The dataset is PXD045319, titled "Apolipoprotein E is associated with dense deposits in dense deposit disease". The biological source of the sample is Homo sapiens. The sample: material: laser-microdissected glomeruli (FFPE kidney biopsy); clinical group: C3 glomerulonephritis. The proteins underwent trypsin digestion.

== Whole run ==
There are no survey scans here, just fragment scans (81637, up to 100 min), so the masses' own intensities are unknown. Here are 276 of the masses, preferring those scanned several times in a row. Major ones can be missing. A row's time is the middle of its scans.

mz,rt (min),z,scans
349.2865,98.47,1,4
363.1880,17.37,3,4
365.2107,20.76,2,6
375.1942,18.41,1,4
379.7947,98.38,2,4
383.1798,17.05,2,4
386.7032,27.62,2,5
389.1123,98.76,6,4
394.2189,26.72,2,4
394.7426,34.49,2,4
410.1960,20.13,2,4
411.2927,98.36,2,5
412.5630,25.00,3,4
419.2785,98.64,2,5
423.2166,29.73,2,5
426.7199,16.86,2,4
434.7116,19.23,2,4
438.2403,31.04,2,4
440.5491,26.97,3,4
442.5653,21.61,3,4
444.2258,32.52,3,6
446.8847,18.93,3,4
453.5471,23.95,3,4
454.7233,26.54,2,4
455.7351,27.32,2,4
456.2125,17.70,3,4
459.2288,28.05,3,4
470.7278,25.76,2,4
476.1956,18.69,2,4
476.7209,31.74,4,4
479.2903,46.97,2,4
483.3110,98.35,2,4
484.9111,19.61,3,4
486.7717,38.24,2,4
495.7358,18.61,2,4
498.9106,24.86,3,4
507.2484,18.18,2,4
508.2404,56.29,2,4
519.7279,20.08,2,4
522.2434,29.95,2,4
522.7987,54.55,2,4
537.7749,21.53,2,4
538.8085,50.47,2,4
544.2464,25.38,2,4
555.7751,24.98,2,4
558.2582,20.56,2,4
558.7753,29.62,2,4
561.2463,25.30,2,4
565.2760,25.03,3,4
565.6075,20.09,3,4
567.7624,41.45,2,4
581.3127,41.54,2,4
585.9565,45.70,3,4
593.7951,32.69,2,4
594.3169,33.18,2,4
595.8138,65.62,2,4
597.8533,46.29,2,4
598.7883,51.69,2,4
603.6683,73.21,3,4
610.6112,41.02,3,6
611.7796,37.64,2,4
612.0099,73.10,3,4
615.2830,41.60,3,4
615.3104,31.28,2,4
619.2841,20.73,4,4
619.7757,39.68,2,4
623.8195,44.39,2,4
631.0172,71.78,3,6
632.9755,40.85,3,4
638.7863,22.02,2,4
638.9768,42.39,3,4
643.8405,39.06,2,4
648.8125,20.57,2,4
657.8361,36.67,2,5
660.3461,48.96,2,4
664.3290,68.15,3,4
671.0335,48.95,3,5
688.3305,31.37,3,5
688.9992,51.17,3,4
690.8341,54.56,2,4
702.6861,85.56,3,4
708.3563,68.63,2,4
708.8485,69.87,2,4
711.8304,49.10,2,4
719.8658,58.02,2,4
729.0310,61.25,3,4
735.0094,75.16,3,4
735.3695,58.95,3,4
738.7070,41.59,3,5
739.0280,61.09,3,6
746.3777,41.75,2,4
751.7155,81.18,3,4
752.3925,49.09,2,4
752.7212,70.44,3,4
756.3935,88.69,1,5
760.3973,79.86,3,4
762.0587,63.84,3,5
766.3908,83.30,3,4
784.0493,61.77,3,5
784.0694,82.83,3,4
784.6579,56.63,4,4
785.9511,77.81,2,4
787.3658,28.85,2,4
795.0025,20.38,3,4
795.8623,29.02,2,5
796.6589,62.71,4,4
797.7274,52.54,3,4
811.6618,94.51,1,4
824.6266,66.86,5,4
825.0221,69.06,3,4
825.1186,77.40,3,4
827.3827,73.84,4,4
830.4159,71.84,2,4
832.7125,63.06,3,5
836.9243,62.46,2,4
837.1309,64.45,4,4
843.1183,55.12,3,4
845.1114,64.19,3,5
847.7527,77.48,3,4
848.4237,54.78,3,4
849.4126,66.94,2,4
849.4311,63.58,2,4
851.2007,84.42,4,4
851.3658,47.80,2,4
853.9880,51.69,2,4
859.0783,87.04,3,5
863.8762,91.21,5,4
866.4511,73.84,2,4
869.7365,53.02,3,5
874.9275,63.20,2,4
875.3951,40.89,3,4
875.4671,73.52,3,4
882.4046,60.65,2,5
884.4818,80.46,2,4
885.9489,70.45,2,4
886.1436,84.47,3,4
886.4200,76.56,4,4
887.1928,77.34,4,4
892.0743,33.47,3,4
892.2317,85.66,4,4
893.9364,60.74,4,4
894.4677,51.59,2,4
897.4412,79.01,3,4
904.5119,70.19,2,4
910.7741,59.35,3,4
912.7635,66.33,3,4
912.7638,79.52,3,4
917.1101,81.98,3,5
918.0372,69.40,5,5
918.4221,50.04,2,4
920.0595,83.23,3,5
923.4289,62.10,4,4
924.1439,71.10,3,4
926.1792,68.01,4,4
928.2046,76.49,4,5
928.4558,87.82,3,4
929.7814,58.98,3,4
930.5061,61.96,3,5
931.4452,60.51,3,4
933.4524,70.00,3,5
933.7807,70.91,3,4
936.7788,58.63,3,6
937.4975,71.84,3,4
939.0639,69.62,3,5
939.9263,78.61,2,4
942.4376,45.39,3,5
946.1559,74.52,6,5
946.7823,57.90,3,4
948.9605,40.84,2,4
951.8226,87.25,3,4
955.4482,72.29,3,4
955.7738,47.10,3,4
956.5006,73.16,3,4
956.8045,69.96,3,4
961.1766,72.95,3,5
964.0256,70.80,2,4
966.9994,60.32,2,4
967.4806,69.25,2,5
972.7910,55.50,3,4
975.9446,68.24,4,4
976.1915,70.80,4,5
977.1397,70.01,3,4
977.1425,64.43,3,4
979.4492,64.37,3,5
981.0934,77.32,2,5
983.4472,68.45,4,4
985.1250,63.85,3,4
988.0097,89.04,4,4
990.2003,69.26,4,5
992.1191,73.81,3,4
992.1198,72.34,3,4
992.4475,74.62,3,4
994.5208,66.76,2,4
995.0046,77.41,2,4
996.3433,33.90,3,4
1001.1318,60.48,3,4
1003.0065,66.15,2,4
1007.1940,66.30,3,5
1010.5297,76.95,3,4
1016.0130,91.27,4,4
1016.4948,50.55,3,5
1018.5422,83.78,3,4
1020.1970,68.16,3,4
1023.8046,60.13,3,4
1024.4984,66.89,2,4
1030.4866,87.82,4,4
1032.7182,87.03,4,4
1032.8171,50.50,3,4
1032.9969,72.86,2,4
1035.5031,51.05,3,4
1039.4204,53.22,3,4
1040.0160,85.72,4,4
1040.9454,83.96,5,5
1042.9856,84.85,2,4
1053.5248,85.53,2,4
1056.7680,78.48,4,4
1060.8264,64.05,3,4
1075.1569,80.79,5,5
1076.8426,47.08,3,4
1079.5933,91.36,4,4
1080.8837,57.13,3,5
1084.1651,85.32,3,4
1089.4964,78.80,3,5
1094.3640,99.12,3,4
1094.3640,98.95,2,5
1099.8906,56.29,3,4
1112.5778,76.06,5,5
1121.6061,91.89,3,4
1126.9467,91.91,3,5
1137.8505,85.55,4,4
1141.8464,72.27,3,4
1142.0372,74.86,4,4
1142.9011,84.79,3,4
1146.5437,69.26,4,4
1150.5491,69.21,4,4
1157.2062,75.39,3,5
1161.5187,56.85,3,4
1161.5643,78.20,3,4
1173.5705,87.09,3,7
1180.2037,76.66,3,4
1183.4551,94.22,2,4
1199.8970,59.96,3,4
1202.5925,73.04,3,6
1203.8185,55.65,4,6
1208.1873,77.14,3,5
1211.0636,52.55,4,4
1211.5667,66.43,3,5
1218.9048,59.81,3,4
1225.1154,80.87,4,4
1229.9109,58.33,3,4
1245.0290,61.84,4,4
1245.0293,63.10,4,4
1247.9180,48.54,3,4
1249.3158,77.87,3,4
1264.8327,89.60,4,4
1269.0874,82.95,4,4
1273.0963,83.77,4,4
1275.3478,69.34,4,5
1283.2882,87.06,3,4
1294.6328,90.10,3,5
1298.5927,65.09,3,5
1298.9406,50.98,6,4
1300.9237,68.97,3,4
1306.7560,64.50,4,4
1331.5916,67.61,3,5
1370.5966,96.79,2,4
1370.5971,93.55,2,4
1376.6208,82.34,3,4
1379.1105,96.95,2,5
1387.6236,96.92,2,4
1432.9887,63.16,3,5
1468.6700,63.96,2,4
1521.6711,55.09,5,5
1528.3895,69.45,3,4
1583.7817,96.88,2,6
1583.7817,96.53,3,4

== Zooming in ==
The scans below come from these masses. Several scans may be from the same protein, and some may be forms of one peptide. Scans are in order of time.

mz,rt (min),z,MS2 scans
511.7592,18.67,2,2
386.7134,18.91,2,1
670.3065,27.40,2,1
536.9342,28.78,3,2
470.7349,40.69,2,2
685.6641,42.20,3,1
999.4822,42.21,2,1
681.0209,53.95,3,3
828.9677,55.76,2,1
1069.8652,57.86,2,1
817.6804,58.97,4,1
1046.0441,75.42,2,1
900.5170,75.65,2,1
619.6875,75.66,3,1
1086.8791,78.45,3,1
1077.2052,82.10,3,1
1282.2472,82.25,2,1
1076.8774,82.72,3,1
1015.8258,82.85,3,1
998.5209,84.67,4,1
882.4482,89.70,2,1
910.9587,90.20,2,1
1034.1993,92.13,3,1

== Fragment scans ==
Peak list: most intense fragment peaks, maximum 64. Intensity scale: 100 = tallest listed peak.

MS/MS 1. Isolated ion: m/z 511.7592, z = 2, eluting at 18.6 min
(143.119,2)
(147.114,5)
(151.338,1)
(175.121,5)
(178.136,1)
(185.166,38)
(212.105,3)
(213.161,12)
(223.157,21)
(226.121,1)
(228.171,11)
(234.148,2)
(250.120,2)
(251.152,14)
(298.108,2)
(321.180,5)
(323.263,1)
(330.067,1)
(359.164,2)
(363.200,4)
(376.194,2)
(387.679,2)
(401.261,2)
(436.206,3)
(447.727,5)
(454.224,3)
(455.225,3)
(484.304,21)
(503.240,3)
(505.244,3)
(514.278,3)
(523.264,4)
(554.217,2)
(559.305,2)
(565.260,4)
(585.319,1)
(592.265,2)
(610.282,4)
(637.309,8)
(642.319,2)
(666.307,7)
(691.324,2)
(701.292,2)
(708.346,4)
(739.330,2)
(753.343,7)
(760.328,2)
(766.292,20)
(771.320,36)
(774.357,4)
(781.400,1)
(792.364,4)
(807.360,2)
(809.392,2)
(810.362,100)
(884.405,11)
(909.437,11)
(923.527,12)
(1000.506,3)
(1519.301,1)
Peptide call: LVGSTSDTSR
Assignment confidence: 99%
Runners-up: n/a
Ions assigned:
* 175.12 = y1
* 363.20 = y3
* 565.26 = y5
* 666.31 = y6
* 753.34 = y7
* 810.36 = y8
* 909.44 = y9
* 455.23 = y9++
* 213.16 = b2
* 792.36 = y8-H2O
* 642.32 = b7-H2O
* 185.17 = a2
* 503.24 = parent-NH3++

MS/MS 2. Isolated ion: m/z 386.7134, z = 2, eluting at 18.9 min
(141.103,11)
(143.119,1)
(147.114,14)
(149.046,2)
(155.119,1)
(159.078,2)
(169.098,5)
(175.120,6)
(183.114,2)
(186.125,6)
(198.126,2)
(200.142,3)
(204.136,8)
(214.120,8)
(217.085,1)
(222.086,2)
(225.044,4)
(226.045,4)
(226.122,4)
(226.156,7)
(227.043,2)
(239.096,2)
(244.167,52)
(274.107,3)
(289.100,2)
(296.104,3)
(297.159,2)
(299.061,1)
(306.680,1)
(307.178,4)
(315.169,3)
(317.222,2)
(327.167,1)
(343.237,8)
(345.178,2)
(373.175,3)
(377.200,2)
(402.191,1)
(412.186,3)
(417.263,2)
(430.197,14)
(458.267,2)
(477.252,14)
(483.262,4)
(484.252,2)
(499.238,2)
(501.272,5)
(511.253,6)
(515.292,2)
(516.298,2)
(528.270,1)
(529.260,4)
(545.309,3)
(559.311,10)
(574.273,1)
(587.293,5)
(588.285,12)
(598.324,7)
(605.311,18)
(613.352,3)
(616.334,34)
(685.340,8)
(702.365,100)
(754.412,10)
Peptide call: GKEDVPK
Assignment confidence: 99%
Runners-up: n/a
Ions assigned:
* 147.11 = y1
* 244.17 = y2
* 343.24 = y3
* 458.27 = y4
* 186.13 = b2
* 315.17 = b3
* 430.20 = b4
* 226.16 = y2-H2O
* 169.10 = b2-NH3
* 297.16 = b3-H2O
* 412.19 = b4-H2O
* 511.25 = b5-H2O
* 373.18 = KED internal
Probably co-isolated: APQC[+57.0215]LGK (2+), giving y2 204.14, y3 317.22, y4 477.25, y5 605.31, y6 702.37

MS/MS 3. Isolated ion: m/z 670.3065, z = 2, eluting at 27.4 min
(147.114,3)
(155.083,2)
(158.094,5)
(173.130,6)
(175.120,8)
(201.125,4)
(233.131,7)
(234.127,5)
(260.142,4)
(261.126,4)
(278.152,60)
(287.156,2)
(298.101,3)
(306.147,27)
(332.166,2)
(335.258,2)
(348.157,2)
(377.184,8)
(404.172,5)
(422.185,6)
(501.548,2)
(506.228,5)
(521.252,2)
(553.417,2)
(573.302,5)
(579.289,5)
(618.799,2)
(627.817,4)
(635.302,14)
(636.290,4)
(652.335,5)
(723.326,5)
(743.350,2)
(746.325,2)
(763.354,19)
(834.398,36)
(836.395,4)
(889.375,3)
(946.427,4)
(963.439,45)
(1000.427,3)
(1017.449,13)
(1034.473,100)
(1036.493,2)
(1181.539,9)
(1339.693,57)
Peptide call: [+57.0215]-TFAEAQNVC[+57.0215]SR
Assignment confidence: 80%
Runners-up: n/a
Ions assigned:
* 175.12 = y1
* 422.19 = y3
* 521.25 = y4
* 635.30 = y5
* 763.35 = y6
* 834.40 = y7
* 963.44 = y8
* 1034.47 = y9
* 1181.54 = y10
* 306.15 = b2
* 377.18 = b3
* 506.23 = b4
* 158.09 = y1-NH3
* 404.17 = y3-H2O
* 746.33 = y6-NH3
* 1017.45 = y9-NH3
* 278.15 = a2
* 348.16 = FAE internal

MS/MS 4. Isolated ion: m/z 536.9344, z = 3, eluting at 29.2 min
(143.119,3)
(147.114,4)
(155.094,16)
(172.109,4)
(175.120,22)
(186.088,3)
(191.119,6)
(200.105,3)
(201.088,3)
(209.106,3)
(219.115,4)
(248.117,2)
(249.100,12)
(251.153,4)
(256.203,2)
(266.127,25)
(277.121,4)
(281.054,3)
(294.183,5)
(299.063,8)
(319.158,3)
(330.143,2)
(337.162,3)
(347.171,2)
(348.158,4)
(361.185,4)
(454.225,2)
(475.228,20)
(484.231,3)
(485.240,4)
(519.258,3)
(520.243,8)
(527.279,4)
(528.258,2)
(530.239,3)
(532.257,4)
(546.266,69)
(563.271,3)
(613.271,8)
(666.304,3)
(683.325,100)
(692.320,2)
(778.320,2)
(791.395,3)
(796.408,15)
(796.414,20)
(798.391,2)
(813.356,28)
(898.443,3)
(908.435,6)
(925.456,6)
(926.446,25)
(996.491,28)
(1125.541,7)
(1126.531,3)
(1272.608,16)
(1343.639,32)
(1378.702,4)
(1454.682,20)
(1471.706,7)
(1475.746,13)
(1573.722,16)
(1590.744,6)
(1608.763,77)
Peptide call: HQAYLAAC[+57.0215]RMYPK
Assignment confidence: 85%
Runners-up: n/a
Ions assigned:
* 147.11 = y1
* 925.46 = y7
* 996.49 = y8
* 1272.61 = y10
* 1343.64 = y11
* 1471.71 = y12
* 266.13 = b2
* 337.16 = b3
* 683.33 = b11++
* 908.44 = y7-NH3
* 1454.68 = y12-NH3
* 248.12 = b2-H2O
* 249.10 = b2-NH3
* 319.16 = b3-H2O

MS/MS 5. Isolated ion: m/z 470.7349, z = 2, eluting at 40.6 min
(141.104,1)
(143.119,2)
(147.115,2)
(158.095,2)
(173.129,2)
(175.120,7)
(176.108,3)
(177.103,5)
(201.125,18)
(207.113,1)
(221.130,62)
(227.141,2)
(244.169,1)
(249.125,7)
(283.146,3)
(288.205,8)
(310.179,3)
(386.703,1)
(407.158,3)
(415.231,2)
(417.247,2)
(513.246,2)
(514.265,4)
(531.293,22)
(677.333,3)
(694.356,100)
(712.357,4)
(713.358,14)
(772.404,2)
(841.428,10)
Peptide call: unassigned

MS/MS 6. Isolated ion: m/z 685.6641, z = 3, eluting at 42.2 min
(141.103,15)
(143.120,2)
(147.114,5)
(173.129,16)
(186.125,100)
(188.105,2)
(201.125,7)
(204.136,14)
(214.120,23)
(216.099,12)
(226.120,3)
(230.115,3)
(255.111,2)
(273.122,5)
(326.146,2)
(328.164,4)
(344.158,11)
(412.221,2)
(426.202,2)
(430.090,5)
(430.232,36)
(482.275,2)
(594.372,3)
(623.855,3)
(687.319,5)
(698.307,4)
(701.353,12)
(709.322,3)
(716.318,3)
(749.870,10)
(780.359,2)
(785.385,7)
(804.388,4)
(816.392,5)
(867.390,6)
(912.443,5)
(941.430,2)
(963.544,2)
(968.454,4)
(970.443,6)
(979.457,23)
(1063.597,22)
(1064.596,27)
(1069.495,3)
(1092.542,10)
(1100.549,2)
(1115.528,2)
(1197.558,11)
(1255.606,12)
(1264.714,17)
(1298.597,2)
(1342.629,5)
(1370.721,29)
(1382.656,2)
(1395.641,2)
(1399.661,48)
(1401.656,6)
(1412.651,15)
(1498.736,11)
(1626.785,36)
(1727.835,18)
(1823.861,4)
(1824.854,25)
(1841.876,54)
Peptide call: [+57.0215]-GVNTGAVGSYIYDRDPEGK
Assignment confidence: 70%
Runners-up: n/a
Ions assigned:
* 147.11 = y1
* 204.14 = y2
* 430.23 = y4
* 816.39 = y7
* 979.46 = y8
* 1092.54 = y9
* 1255.61 = y10
* 1342.63 = y11
* 1399.66 = y12
* 1498.74 = y13
* 749.87 = y13++
* 785.39 = y14++
* 1626.79 = y15
* 1727.84 = y16
* 1841.88 = y17
* 214.12 = b2
* 328.16 = b3
* 412.22 = y4-H2O
* 1823.86 = y17-H2O
* 1824.85 = y17-NH3
* 912.44 = y17-H2O++
* 804.39 = b15-H2O++
* 186.13 = a2
* 188.11 = NT-CO internal
* 216.10 = NT internal
* 230.12 = TGA internal
* 255.11 = NTG-H2O internal
* 273.12 = NTG internal
* 344.16 = NTGA internal

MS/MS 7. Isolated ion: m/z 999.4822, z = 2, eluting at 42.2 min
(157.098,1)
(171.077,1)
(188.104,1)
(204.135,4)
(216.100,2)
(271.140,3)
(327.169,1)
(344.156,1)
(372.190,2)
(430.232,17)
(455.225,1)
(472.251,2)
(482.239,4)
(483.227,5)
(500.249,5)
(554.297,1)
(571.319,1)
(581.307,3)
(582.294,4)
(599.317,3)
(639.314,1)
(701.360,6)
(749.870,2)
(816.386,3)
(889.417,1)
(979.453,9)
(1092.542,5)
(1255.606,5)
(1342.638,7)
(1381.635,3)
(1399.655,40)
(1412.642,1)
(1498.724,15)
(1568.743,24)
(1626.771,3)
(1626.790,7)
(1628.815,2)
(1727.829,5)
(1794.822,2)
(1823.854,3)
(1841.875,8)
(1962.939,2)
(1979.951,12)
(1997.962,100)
Peptide call: GVNTGAVGSYIYDRDPEGK
Assignment confidence: 99%
Runners-up: n/a
Ions assigned:
* 204.14 = y2
* 430.23 = y4
* 701.36 = y6
* 816.39 = y7
* 979.45 = y8
* 1092.54 = y9
* 1255.61 = y10
* 1342.64 = y11
* 1399.66 = y12
* 1498.72 = y13
* 749.87 = y13++
* 1626.77 = y15
* 1727.83 = y16
* 1841.88 = y17
* 157.10 = b2
* 271.14 = b3
* 372.19 = b4
* 500.25 = b6
* 599.32 = b7
* 1568.74 = b15
* 1381.64 = y12-H2O
* 1823.85 = y17-H2O
* 482.24 = b6-H2O
* 483.23 = b6-NH3
* 581.31 = b7-H2O
* 582.29 = b7-NH3
* 639.31 = b8-NH3
* 889.42 = b10-NH3
* 472.25 = a6
* 571.32 = a7
* 1997.96 = parent
* 188.10 = NT-CO internal
* 216.10 = NT internal
* 344.16 = NTGA internal

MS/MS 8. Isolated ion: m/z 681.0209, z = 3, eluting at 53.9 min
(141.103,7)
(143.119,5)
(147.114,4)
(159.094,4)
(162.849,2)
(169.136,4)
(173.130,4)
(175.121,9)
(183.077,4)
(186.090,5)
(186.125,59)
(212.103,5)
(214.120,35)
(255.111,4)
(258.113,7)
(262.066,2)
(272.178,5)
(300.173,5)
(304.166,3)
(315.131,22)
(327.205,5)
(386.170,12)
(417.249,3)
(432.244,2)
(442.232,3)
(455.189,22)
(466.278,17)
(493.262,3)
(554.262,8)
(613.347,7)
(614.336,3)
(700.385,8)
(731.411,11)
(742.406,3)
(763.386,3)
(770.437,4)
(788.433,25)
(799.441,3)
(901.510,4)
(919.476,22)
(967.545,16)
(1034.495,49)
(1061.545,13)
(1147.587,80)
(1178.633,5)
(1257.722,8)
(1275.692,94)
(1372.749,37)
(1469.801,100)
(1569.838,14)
Peptide call: [+42.0106]-SAGGASVPPPPNPAVSFPPPR
Assignment confidence: 99%
Runners-up: n/a
Ions assigned:
* 175.12 = y1
* 272.18 = y2
* 466.28 = y4
* 613.35 = y5
* 700.39 = y6
* 799.44 = y7
* 967.55 = y9
* 1178.63 = y11
* 1275.69 = y12
* 1372.75 = y13
* 1469.80 = y14
* 614.34 = y19+++
* 258.11 = b3
* 315.13 = b4
* 386.17 = b5
* 183.08 = b2-H2O
* 455.19 = b6-H2O
* 554.26 = b7-H2O
* 186.09 = AGG internal
* 212.10 = PN internal

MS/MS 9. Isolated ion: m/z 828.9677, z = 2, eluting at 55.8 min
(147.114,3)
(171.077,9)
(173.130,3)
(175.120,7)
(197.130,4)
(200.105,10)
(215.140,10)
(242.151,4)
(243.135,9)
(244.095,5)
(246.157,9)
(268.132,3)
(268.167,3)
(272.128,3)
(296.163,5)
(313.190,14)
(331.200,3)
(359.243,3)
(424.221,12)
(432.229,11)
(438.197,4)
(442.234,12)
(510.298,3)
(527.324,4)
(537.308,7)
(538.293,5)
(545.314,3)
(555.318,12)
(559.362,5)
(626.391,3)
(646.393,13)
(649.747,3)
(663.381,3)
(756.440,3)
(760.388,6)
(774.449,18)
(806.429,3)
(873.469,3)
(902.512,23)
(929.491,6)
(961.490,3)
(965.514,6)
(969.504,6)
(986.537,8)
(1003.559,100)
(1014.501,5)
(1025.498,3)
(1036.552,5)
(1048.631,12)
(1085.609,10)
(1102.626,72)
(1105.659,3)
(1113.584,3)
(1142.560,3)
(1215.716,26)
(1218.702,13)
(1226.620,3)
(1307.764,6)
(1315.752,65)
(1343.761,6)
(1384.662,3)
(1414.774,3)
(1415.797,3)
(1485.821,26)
Peptide call: ELAQLVTQQSSLIAR
Assignment confidence: 99%
Runners-up: n/a
Ions assigned:
* 175.12 = y1
* 246.16 = y2
* 359.24 = y3
* 559.36 = y5
* 646.39 = y6
* 774.45 = y7
* 902.51 = y8
* 1003.56 = y9
* 1102.63 = y10
* 1215.72 = y11
* 1343.76 = y12
* 243.14 = b2
* 442.23 = b4
* 555.32 = b5
* 756.44 = y7-H2O
* 986.54 = y9-NH3
* 1085.61 = y10-NH3
* 663.38 = y12-H2O++
* 296.16 = b3-H2O
* 424.22 = b4-H2O
* 537.31 = b5-H2O
* 538.29 = b5-NH3
* 215.14 = a2
* 527.32 = a5
* 200.11 = AQ internal
* 242.15 = QL internal
* 313.19 = LAQ internal

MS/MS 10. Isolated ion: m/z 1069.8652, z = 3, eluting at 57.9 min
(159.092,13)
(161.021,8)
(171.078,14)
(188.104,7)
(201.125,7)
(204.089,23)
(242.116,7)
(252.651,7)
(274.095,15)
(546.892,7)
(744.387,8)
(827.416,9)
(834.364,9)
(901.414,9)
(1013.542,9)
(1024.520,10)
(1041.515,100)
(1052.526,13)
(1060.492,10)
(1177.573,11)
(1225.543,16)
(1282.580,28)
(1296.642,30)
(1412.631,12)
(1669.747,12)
Peptide call: no peptide assigned

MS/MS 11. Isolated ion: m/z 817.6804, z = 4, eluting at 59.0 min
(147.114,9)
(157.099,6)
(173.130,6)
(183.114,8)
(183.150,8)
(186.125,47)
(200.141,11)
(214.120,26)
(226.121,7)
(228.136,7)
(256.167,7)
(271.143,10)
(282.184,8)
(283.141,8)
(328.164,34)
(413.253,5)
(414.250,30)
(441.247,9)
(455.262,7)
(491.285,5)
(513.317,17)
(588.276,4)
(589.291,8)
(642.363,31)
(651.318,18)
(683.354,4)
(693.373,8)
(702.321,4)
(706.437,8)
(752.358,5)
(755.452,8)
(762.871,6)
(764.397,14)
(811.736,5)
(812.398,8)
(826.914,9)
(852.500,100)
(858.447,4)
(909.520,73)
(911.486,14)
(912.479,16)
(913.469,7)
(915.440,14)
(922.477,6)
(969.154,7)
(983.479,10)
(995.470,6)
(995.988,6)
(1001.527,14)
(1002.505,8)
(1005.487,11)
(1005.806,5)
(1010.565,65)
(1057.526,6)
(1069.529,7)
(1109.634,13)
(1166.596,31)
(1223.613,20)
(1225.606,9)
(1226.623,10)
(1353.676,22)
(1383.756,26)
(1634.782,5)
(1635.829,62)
Peptide call: [+57.0215]-GVNIGGAGSYIYEKPLAEGPQVTGPIEVPAAR
Assignment confidence: 35%
Runners-up: n/a
Ions assigned:
* 414.25 = y4
* 513.32 = y5
* 642.36 = y6
* 755.45 = y7
* 852.50 = y8
* 909.52 = y9
* 455.26 = y9++
* 1010.57 = y10
* 1109.63 = y11
* 214.12 = b2
* 328.16 = b3
* 441.25 = b4
* 683.35 = b8
* 915.44 = b10-H2O
* 186.13 = a2
* 413.25 = a4
* 200.14 = NI-CO internal
* 226.12 = PQ internal
* 228.14 = NI internal
* 282.18 = PLA internal
* 283.14 = GPQ internal

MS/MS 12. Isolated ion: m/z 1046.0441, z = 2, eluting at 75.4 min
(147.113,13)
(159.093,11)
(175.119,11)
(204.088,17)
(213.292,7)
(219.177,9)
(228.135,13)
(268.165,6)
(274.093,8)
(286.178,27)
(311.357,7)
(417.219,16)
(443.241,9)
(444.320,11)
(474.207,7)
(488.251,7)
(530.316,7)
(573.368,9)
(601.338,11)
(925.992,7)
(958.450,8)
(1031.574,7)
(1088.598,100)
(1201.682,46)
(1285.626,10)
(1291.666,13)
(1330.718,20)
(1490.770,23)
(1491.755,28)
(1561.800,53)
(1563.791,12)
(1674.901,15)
Peptide call: TALMLAC[+57.0215]EIGSSNAVEALIK
Assignment confidence: 99%
Runners-up: n/a
Ions assigned:
* 147.11 = y1
* 444.32 = y4
* 573.37 = y5
* 1031.57 = y10
* 1088.60 = y11
* 1201.68 = y12
* 1330.72 = y13
* 1490.77 = y14
* 1561.80 = y15
* 1674.90 = y16
* 286.18 = b3
* 417.22 = b4
* 601.34 = b6
* 268.17 = b3-H2O
* 474.21 = LAC[+57.0215]E internal

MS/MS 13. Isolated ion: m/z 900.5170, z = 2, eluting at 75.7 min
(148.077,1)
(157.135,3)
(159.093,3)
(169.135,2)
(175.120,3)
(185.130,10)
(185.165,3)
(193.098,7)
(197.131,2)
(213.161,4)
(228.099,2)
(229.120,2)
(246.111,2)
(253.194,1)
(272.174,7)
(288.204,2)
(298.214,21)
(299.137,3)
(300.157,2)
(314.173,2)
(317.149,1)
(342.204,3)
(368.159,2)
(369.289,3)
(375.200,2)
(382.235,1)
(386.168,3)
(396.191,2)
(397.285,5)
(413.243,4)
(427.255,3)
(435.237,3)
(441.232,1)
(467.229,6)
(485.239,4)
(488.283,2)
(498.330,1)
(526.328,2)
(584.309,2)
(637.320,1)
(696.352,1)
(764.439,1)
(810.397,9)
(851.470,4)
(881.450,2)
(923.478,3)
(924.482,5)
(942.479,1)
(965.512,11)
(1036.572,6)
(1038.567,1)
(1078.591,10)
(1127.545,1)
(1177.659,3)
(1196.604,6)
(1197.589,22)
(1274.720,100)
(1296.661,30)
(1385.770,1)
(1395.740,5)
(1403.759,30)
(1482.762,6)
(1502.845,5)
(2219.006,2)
Peptide call: ALLVEPVINSYLLAER
Assignment confidence: 99%
Runners-up: n/a
Ions assigned:
* 175.12 = y1
* 375.20 = y3
* 488.28 = y4
* 764.44 = y6
* 851.47 = y7
* 965.51 = y8
* 1078.59 = y9
* 1177.66 = y10
* 1274.72 = y11
* 1403.76 = y12
* 1502.85 = y13
* 185.13 = b2
* 298.21 = b3
* 397.29 = b4
* 526.33 = b5
* 1385.77 = y12-H2O
* 157.14 = a2
* 369.29 = a4
* 498.33 = a5
* 169.14 = PV-CO internal
* 185.17 = LV-CO internal
* 197.13 = PV internal
* 213.16 = LV internal
* 229.12 = VE internal
* 314.17 = LAE internal
* 342.20 = LVE internal
* 427.26 = LLAE internal
Probably co-isolated: SGTASVVC[+57.0215]LLNNFYPR (2+), giving b3 246.11, y2 272.17, b4 317.15, y3 435.24, y5 696.35, y6 810.40, y7 923.48, y9 1196.60

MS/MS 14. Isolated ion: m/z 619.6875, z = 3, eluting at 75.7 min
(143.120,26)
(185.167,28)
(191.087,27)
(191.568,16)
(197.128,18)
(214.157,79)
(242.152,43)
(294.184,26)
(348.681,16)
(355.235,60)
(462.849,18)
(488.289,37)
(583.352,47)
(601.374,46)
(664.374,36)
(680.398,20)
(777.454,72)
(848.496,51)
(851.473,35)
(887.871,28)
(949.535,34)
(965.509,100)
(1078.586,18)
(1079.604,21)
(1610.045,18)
Relative to scan 13, the neutral mass is about 57.02 Da heavier. Recurring here: scan 13's y4, y7, y8 and y9. Shifted by that mass: scan 13's b2 to 242.15, b3 to 355.24, b5 to 583.35.
Peptide call: [+57.0215]-ALLVEPVINSYLLAER
Assignment confidence: 75%
Runners-up: n/a
Ions assigned:
* 488.29 = y4
* 601.37 = y5
* 851.47 = y7
* 965.51 = y8
* 1078.59 = y9
* 242.15 = b2
* 355.24 = b3
* 583.35 = b5
* 680.40 = b6
* 214.16 = a2

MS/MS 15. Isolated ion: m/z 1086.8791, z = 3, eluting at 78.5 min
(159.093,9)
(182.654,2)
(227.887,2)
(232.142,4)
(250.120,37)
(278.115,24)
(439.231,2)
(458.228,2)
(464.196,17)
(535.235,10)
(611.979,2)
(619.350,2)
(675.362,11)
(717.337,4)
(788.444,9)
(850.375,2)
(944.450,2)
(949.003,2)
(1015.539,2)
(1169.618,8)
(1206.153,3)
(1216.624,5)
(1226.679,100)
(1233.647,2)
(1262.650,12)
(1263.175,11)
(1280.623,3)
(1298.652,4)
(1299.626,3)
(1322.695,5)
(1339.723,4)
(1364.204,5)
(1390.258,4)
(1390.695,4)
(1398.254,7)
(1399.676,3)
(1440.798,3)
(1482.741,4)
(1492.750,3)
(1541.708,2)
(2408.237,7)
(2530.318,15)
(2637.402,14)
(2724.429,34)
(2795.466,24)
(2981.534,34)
Peptide call: [+57.0215]-GYWASLDASTQTTHELTIPNNLIGC[+57.0215]IIGR
Assignment confidence: 40%
Runners-up: n/a
Ions assigned:
* 232.14 = y2
* 675.36 = y6
* 788.44 = y7
* 1226.68 = y11
* 1440.80 = y13
* 1169.62 = y21++
* 1262.65 = y23++
* 2637.40 = y24
* 2724.43 = y25
* 2795.47 = y26
* 1398.25 = y26++
* 2981.53 = y27
* 278.12 = b2
* 464.20 = b3
* 535.24 = b4
* 850.38 = b7
* 1482.74 = y27-NH3++
* 717.34 = b6-H2O
* 250.12 = a2
* 439.23 = IPNN internal
* 159.09 = W immonium

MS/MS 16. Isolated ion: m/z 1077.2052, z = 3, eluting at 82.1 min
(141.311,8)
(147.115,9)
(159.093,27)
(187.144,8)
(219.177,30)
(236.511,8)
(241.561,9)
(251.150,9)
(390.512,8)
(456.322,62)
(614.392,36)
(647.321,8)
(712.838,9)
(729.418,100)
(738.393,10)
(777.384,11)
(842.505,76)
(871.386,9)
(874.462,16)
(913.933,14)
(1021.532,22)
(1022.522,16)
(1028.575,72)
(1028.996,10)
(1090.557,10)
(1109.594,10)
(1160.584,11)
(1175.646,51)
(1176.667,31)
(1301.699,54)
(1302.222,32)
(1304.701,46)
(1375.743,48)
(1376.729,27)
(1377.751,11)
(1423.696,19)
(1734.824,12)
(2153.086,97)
Peptide call: FPAPVHIC[+57.0215]VSWESSSGIAEFWIN[+0.9840]GTPLVK
Assignment confidence: 90%
Runners-up: n/a
Ions assigned:
* 147.12 = y1
* 456.32 = y4
* 614.39 = y6
* 729.42 = y7
* 842.51 = y8
* 1028.58 = y9
* 1175.65 = y10
* 1304.70 = y11
* 1375.74 = y12
* 1021.53 = b9
* 1423.70 = b12
* 1090.56 = b10-H2O
* 251.15 = HI internal
* 159.09 = W immonium

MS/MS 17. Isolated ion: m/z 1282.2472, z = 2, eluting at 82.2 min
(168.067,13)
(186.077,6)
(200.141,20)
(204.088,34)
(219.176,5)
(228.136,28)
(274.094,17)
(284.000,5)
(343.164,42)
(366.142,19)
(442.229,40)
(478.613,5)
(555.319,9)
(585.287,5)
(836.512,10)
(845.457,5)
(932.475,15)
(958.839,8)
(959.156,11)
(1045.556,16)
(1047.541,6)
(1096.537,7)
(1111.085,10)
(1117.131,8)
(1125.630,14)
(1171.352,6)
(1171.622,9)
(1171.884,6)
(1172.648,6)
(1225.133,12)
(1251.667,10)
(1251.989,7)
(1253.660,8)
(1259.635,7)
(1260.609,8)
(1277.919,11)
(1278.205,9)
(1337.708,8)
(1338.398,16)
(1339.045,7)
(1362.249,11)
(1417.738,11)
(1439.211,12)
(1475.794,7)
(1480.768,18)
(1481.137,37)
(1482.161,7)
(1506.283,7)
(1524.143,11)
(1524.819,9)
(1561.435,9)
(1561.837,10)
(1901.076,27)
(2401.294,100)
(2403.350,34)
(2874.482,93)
Peptide call: no reliable match

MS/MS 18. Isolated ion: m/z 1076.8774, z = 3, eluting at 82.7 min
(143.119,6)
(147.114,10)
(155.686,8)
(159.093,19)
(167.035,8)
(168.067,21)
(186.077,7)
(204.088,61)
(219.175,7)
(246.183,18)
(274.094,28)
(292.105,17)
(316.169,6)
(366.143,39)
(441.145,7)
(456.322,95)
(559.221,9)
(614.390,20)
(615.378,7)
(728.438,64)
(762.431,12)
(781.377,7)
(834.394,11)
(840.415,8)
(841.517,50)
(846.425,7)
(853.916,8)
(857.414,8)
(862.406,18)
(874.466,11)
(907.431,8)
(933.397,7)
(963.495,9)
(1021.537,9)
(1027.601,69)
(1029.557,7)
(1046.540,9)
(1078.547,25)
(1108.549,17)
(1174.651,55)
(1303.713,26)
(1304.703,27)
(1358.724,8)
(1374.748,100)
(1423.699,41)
Compared with scan 16, the neutral mass is about 0.98 Da lighter. The peaks in common include scan 16's b9, b12, y1, y4 and y6. Shifted by that mass: scan 16's y7 to 728.44, y8 to 841.52, y9 to 1027.60, y11 to 1303.71, y12 to 1374.75.
Peptide call: FPAPVHIC[+57.0215]VSWESSSGIAEFWINGTPLVK
Assignment confidence: 99%
Runners-up: n/a
Ions assigned:
* 147.11 = y1
* 246.18 = y2
* 456.32 = y4
* 614.39 = y6
* 728.44 = y7
* 841.52 = y8
* 1027.60 = y9
* 1303.71 = y11
* 1374.75 = y12
* 316.17 = b3
* 762.43 = b7
* 1021.54 = b9
* 1423.70 = b12
* 862.41 = b16-H2O++
* 159.09 = W immonium

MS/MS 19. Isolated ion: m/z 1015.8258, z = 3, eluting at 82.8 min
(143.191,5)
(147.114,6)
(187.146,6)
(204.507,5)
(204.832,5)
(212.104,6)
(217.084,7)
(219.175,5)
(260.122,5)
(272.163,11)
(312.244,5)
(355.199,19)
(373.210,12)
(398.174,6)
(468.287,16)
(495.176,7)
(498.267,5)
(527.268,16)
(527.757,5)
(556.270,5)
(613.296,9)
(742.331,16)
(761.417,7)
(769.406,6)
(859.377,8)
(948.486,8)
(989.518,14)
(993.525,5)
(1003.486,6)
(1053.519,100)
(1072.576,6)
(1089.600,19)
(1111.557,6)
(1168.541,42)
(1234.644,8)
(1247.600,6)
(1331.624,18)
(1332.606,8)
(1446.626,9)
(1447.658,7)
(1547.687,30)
Peptide call: SALTIQFIQSYFVTDYDPTIEDSYTK
Assignment confidence: 90%
Runners-up: n/a
Ions assigned:
* 147.11 = y1
* 498.27 = y4
* 613.30 = y5
* 742.33 = y6
* 1053.52 = y9
* 527.27 = y9++
* 1168.54 = y10
* 1331.62 = y11
* 1446.63 = y12
* 1547.69 = y13
* 272.16 = b3
* 373.21 = b4
* 761.42 = b7
* 1089.60 = b10
* 355.20 = b4-H2O
* 468.29 = b5-H2O
* 1072.58 = b10-NH3
* 1234.64 = b11-H2O
* 217.08 = TD internal
* 398.17 = SYF internal
* 495.18 = TDYD internal

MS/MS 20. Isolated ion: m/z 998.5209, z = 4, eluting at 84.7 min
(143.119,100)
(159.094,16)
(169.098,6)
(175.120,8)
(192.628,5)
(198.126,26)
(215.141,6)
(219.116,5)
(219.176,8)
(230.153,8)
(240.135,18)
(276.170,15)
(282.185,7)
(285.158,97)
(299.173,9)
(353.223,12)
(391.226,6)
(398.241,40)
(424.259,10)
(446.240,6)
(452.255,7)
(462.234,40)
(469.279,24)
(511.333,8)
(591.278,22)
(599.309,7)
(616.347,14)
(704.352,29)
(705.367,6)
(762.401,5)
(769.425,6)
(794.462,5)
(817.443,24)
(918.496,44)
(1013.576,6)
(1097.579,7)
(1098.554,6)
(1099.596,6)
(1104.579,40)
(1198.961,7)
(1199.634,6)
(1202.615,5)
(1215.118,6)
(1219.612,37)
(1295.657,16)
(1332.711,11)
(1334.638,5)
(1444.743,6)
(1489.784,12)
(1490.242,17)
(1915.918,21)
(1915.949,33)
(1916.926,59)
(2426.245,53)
Peptide call: [+57.0215]-LNLAFVANLFNKYPALTKPENQDIDWTLLEGETR
Assignment confidence: 40%
Runners-up: n/a
Ions assigned:
* 175.12 = y1
* 276.17 = y2
* 462.23 = y4
* 591.28 = y5
* 704.35 = y6
* 817.44 = y7
* 918.50 = y8
* 1104.58 = y9
* 1219.61 = y10
* 1332.71 = y11
* 1915.92 = y16
* 2426.25 = y21
* 1489.78 = y25++
* 285.16 = b2
* 398.24 = b3
* 469.28 = b4
* 616.35 = b5
* 1013.58 = b9
* 452.26 = b4-NH3
* 769.43 = b7-NH3
* 143.12 = a1
* 169.10 = PA internal
* 215.14 = LT internal
* 219.12 = AF internal
* 230.15 = TK internal
* 282.19 = PAL internal
* 299.17 = NLA internal
* 446.24 = NLAF internal
* 159.09 = W immonium

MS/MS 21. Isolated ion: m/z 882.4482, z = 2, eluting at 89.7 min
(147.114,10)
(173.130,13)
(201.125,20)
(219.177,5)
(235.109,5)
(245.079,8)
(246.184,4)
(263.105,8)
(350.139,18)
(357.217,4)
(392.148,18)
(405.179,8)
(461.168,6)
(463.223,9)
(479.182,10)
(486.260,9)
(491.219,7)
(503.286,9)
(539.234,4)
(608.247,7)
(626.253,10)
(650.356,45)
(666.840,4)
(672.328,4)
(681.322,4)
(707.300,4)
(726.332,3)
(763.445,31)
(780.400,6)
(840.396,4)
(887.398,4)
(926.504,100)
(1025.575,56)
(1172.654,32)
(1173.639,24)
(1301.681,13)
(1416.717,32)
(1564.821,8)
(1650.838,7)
Peptide call: ISFDEFVYIFQEVK
Assignment confidence: 99%
Runners-up: n/a
Ions assigned:
* 147.11 = y1
* 246.18 = y2
* 503.29 = y4
* 650.36 = y5
* 763.45 = y6
* 926.50 = y7
* 1025.58 = y8
* 1172.65 = y9
* 1301.68 = y10
* 1416.72 = y11
* 1650.84 = y13
* 201.13 = b2
* 463.22 = b4
* 357.22 = y3-H2O
* 486.26 = y4-NH3
* 173.13 = a2
* 235.11 = SF internal
* 245.08 = DE internal
* 263.11 = FD internal
* 350.14 = SFD internal
* 392.15 = FDE internal
* 405.18 = FQE internal
* 479.18 = SFDE internal
* 491.22 = DEFV internal

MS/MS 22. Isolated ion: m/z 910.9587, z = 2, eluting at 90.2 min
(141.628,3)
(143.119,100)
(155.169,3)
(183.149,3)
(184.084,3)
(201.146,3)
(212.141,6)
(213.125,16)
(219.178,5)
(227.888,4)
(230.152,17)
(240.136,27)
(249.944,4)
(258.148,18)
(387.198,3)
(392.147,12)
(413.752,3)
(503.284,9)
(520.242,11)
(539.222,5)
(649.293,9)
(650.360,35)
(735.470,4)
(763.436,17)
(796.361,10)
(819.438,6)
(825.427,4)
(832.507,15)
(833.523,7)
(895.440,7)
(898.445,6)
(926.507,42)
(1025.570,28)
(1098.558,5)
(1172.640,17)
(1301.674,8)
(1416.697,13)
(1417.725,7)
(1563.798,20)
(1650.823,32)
Against scan 21, this peptide measures about 57.02 Da heavier. Shared peaks include scan 21's y5, y6, y7, y8, y9, y10, y11 and y13. Shifted by that mass: scan 21's b2 to 258.15, b4 to 520.24.
Peptide call: [+57.0215]-ISFDEFVYIFQEVK
Assignment confidence: 85%
Runners-up: n/a
Ions assigned:
* 503.28 = y4
* 650.36 = y5
* 763.44 = y6
* 926.51 = y7
* 1025.57 = y8
* 1172.64 = y9
* 1301.67 = y10
* 1416.70 = y11
* 1563.80 = y12
* 1650.82 = y13
* 258.15 = b2
* 520.24 = b4
* 649.29 = b5
* 796.36 = b6
* 895.44 = b7
* 240.14 = b2-H2O
* 387.20 = b3-H2O
* 143.12 = a1
* 230.15 = a2
* 392.15 = FDE internal

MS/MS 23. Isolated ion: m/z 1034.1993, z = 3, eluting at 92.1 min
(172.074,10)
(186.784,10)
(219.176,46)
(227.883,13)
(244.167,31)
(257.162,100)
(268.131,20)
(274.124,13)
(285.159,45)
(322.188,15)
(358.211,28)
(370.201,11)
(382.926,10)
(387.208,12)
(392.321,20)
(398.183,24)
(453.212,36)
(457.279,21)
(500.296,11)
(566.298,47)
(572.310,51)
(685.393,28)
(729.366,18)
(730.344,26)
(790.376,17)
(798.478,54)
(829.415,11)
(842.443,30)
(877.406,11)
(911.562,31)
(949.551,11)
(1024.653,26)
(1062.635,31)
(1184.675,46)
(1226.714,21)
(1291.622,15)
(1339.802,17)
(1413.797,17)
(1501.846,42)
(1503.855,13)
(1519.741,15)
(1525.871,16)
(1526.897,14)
Peptide call: [+57.0215]-NIPWNFGQFEDGILDIC[+57.0215]LILLDVNPK
Assignment confidence: 85%
Runners-up: n/a
Ions assigned:
* 244.17 = y2
* 358.21 = y3
* 457.28 = y4
* 572.31 = y5
* 685.39 = y6
* 798.48 = y7
* 911.56 = y8
* 1024.65 = y9
* 1184.68 = y10
* 1525.87 = y13
* 172.07 = b1
* 285.16 = b2
* 829.42 = b6
* 268.13 = b2-NH3
* 257.16 = a2
* 274.12 = IC[+57.0215] internal
* 387.21 = IC[+57.0215]L internal
* 398.18 = PWN internal
* 500.30 = IC[+57.0215]LI internal

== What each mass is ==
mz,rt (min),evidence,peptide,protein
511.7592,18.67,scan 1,LVGSTSDTSR,ANGPTL6
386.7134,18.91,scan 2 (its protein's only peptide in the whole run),GKEDVPK,ANK2 (rests on one peptide)
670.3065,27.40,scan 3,[+57.0215]-TFAEAQNVC[+57.0215]SR (uncertain),"PRG3, if the peptide is right"
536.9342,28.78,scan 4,HQAYLAAC[+57.0215]RMYPK,OTUD4
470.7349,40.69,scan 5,unassigned,-
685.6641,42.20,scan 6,[+57.0215]-GVNTGAVGSYIYDRDPEGK (uncertain),"CRIP2, if the peptide is right"
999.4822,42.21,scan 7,GVNTGAVGSYIYDRDPEGK,CRIP2
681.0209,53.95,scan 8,[+42.0106]-SAGGASVPPPPNPAVSFPPPR,MAL2
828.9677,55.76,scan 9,ELAQLVTQQSSLIAR,ANGPTL6
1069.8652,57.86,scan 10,unassigned,-
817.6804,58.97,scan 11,[+57.0215]-GVNIGGAGSYIYEKPLAEGPQVTGPIEVPAAR (only a guess),"CRIP2, if the peptide is right"
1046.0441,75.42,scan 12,TALMLAC[+57.0215]EIGSSNAVEALIK,RAI14
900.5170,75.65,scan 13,ALLVEPVINSYLLAER,TGM2
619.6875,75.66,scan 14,[+57.0215]-ALLVEPVINSYLLAER (uncertain),"TGM2, if the peptide is right"
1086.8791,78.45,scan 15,[+57.0215]-GYWASLDASTQTTHELTIPNNLIGC[+57.0215]IIGR (only a guess),"PCBP1, if the peptide is right"
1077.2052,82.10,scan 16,FPAPVHIC[+57.0215]VSWESSSGIAEFWIN[+0.9840]GTPLVK,APCS
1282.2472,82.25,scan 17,unassigned,-
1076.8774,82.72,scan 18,FPAPVHIC[+57.0215]VSWESSSGIAEFWINGTPLVK,APCS
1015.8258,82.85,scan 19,SALTIQFIQSYFVTDYDPTIEDSYTK,RRAS2
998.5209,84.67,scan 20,[+57.0215]-LNLAFVANLFNKYPALTKPENQDIDWTLLEGETR (only a guess),"PLS3, if the peptide is right"
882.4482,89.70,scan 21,ISFDEFVYIFQEVK,PLS3
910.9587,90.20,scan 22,[+57.0215]-ISFDEFVYIFQEVK,PLS3
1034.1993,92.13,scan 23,[+57.0215]-NIPWNFGQFEDGILDIC[+57.0215]LILLDVNPK,TGM2

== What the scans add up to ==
- Scans 1 and 9: 2 peptides of Angiopoietin-related protein 6 (ANGPTL6, Q8NI99). These scans cover residues 166-180 and 209-218 of its 470 residues.
- Scans 13 and 23: 2 peptides of Protein-glutamine gamma-glutamyltransferase 2 (TGM2, P21980). These scans cover residues 177-202 and 565-580 of its 687 residues. Scan 14 may belong here too.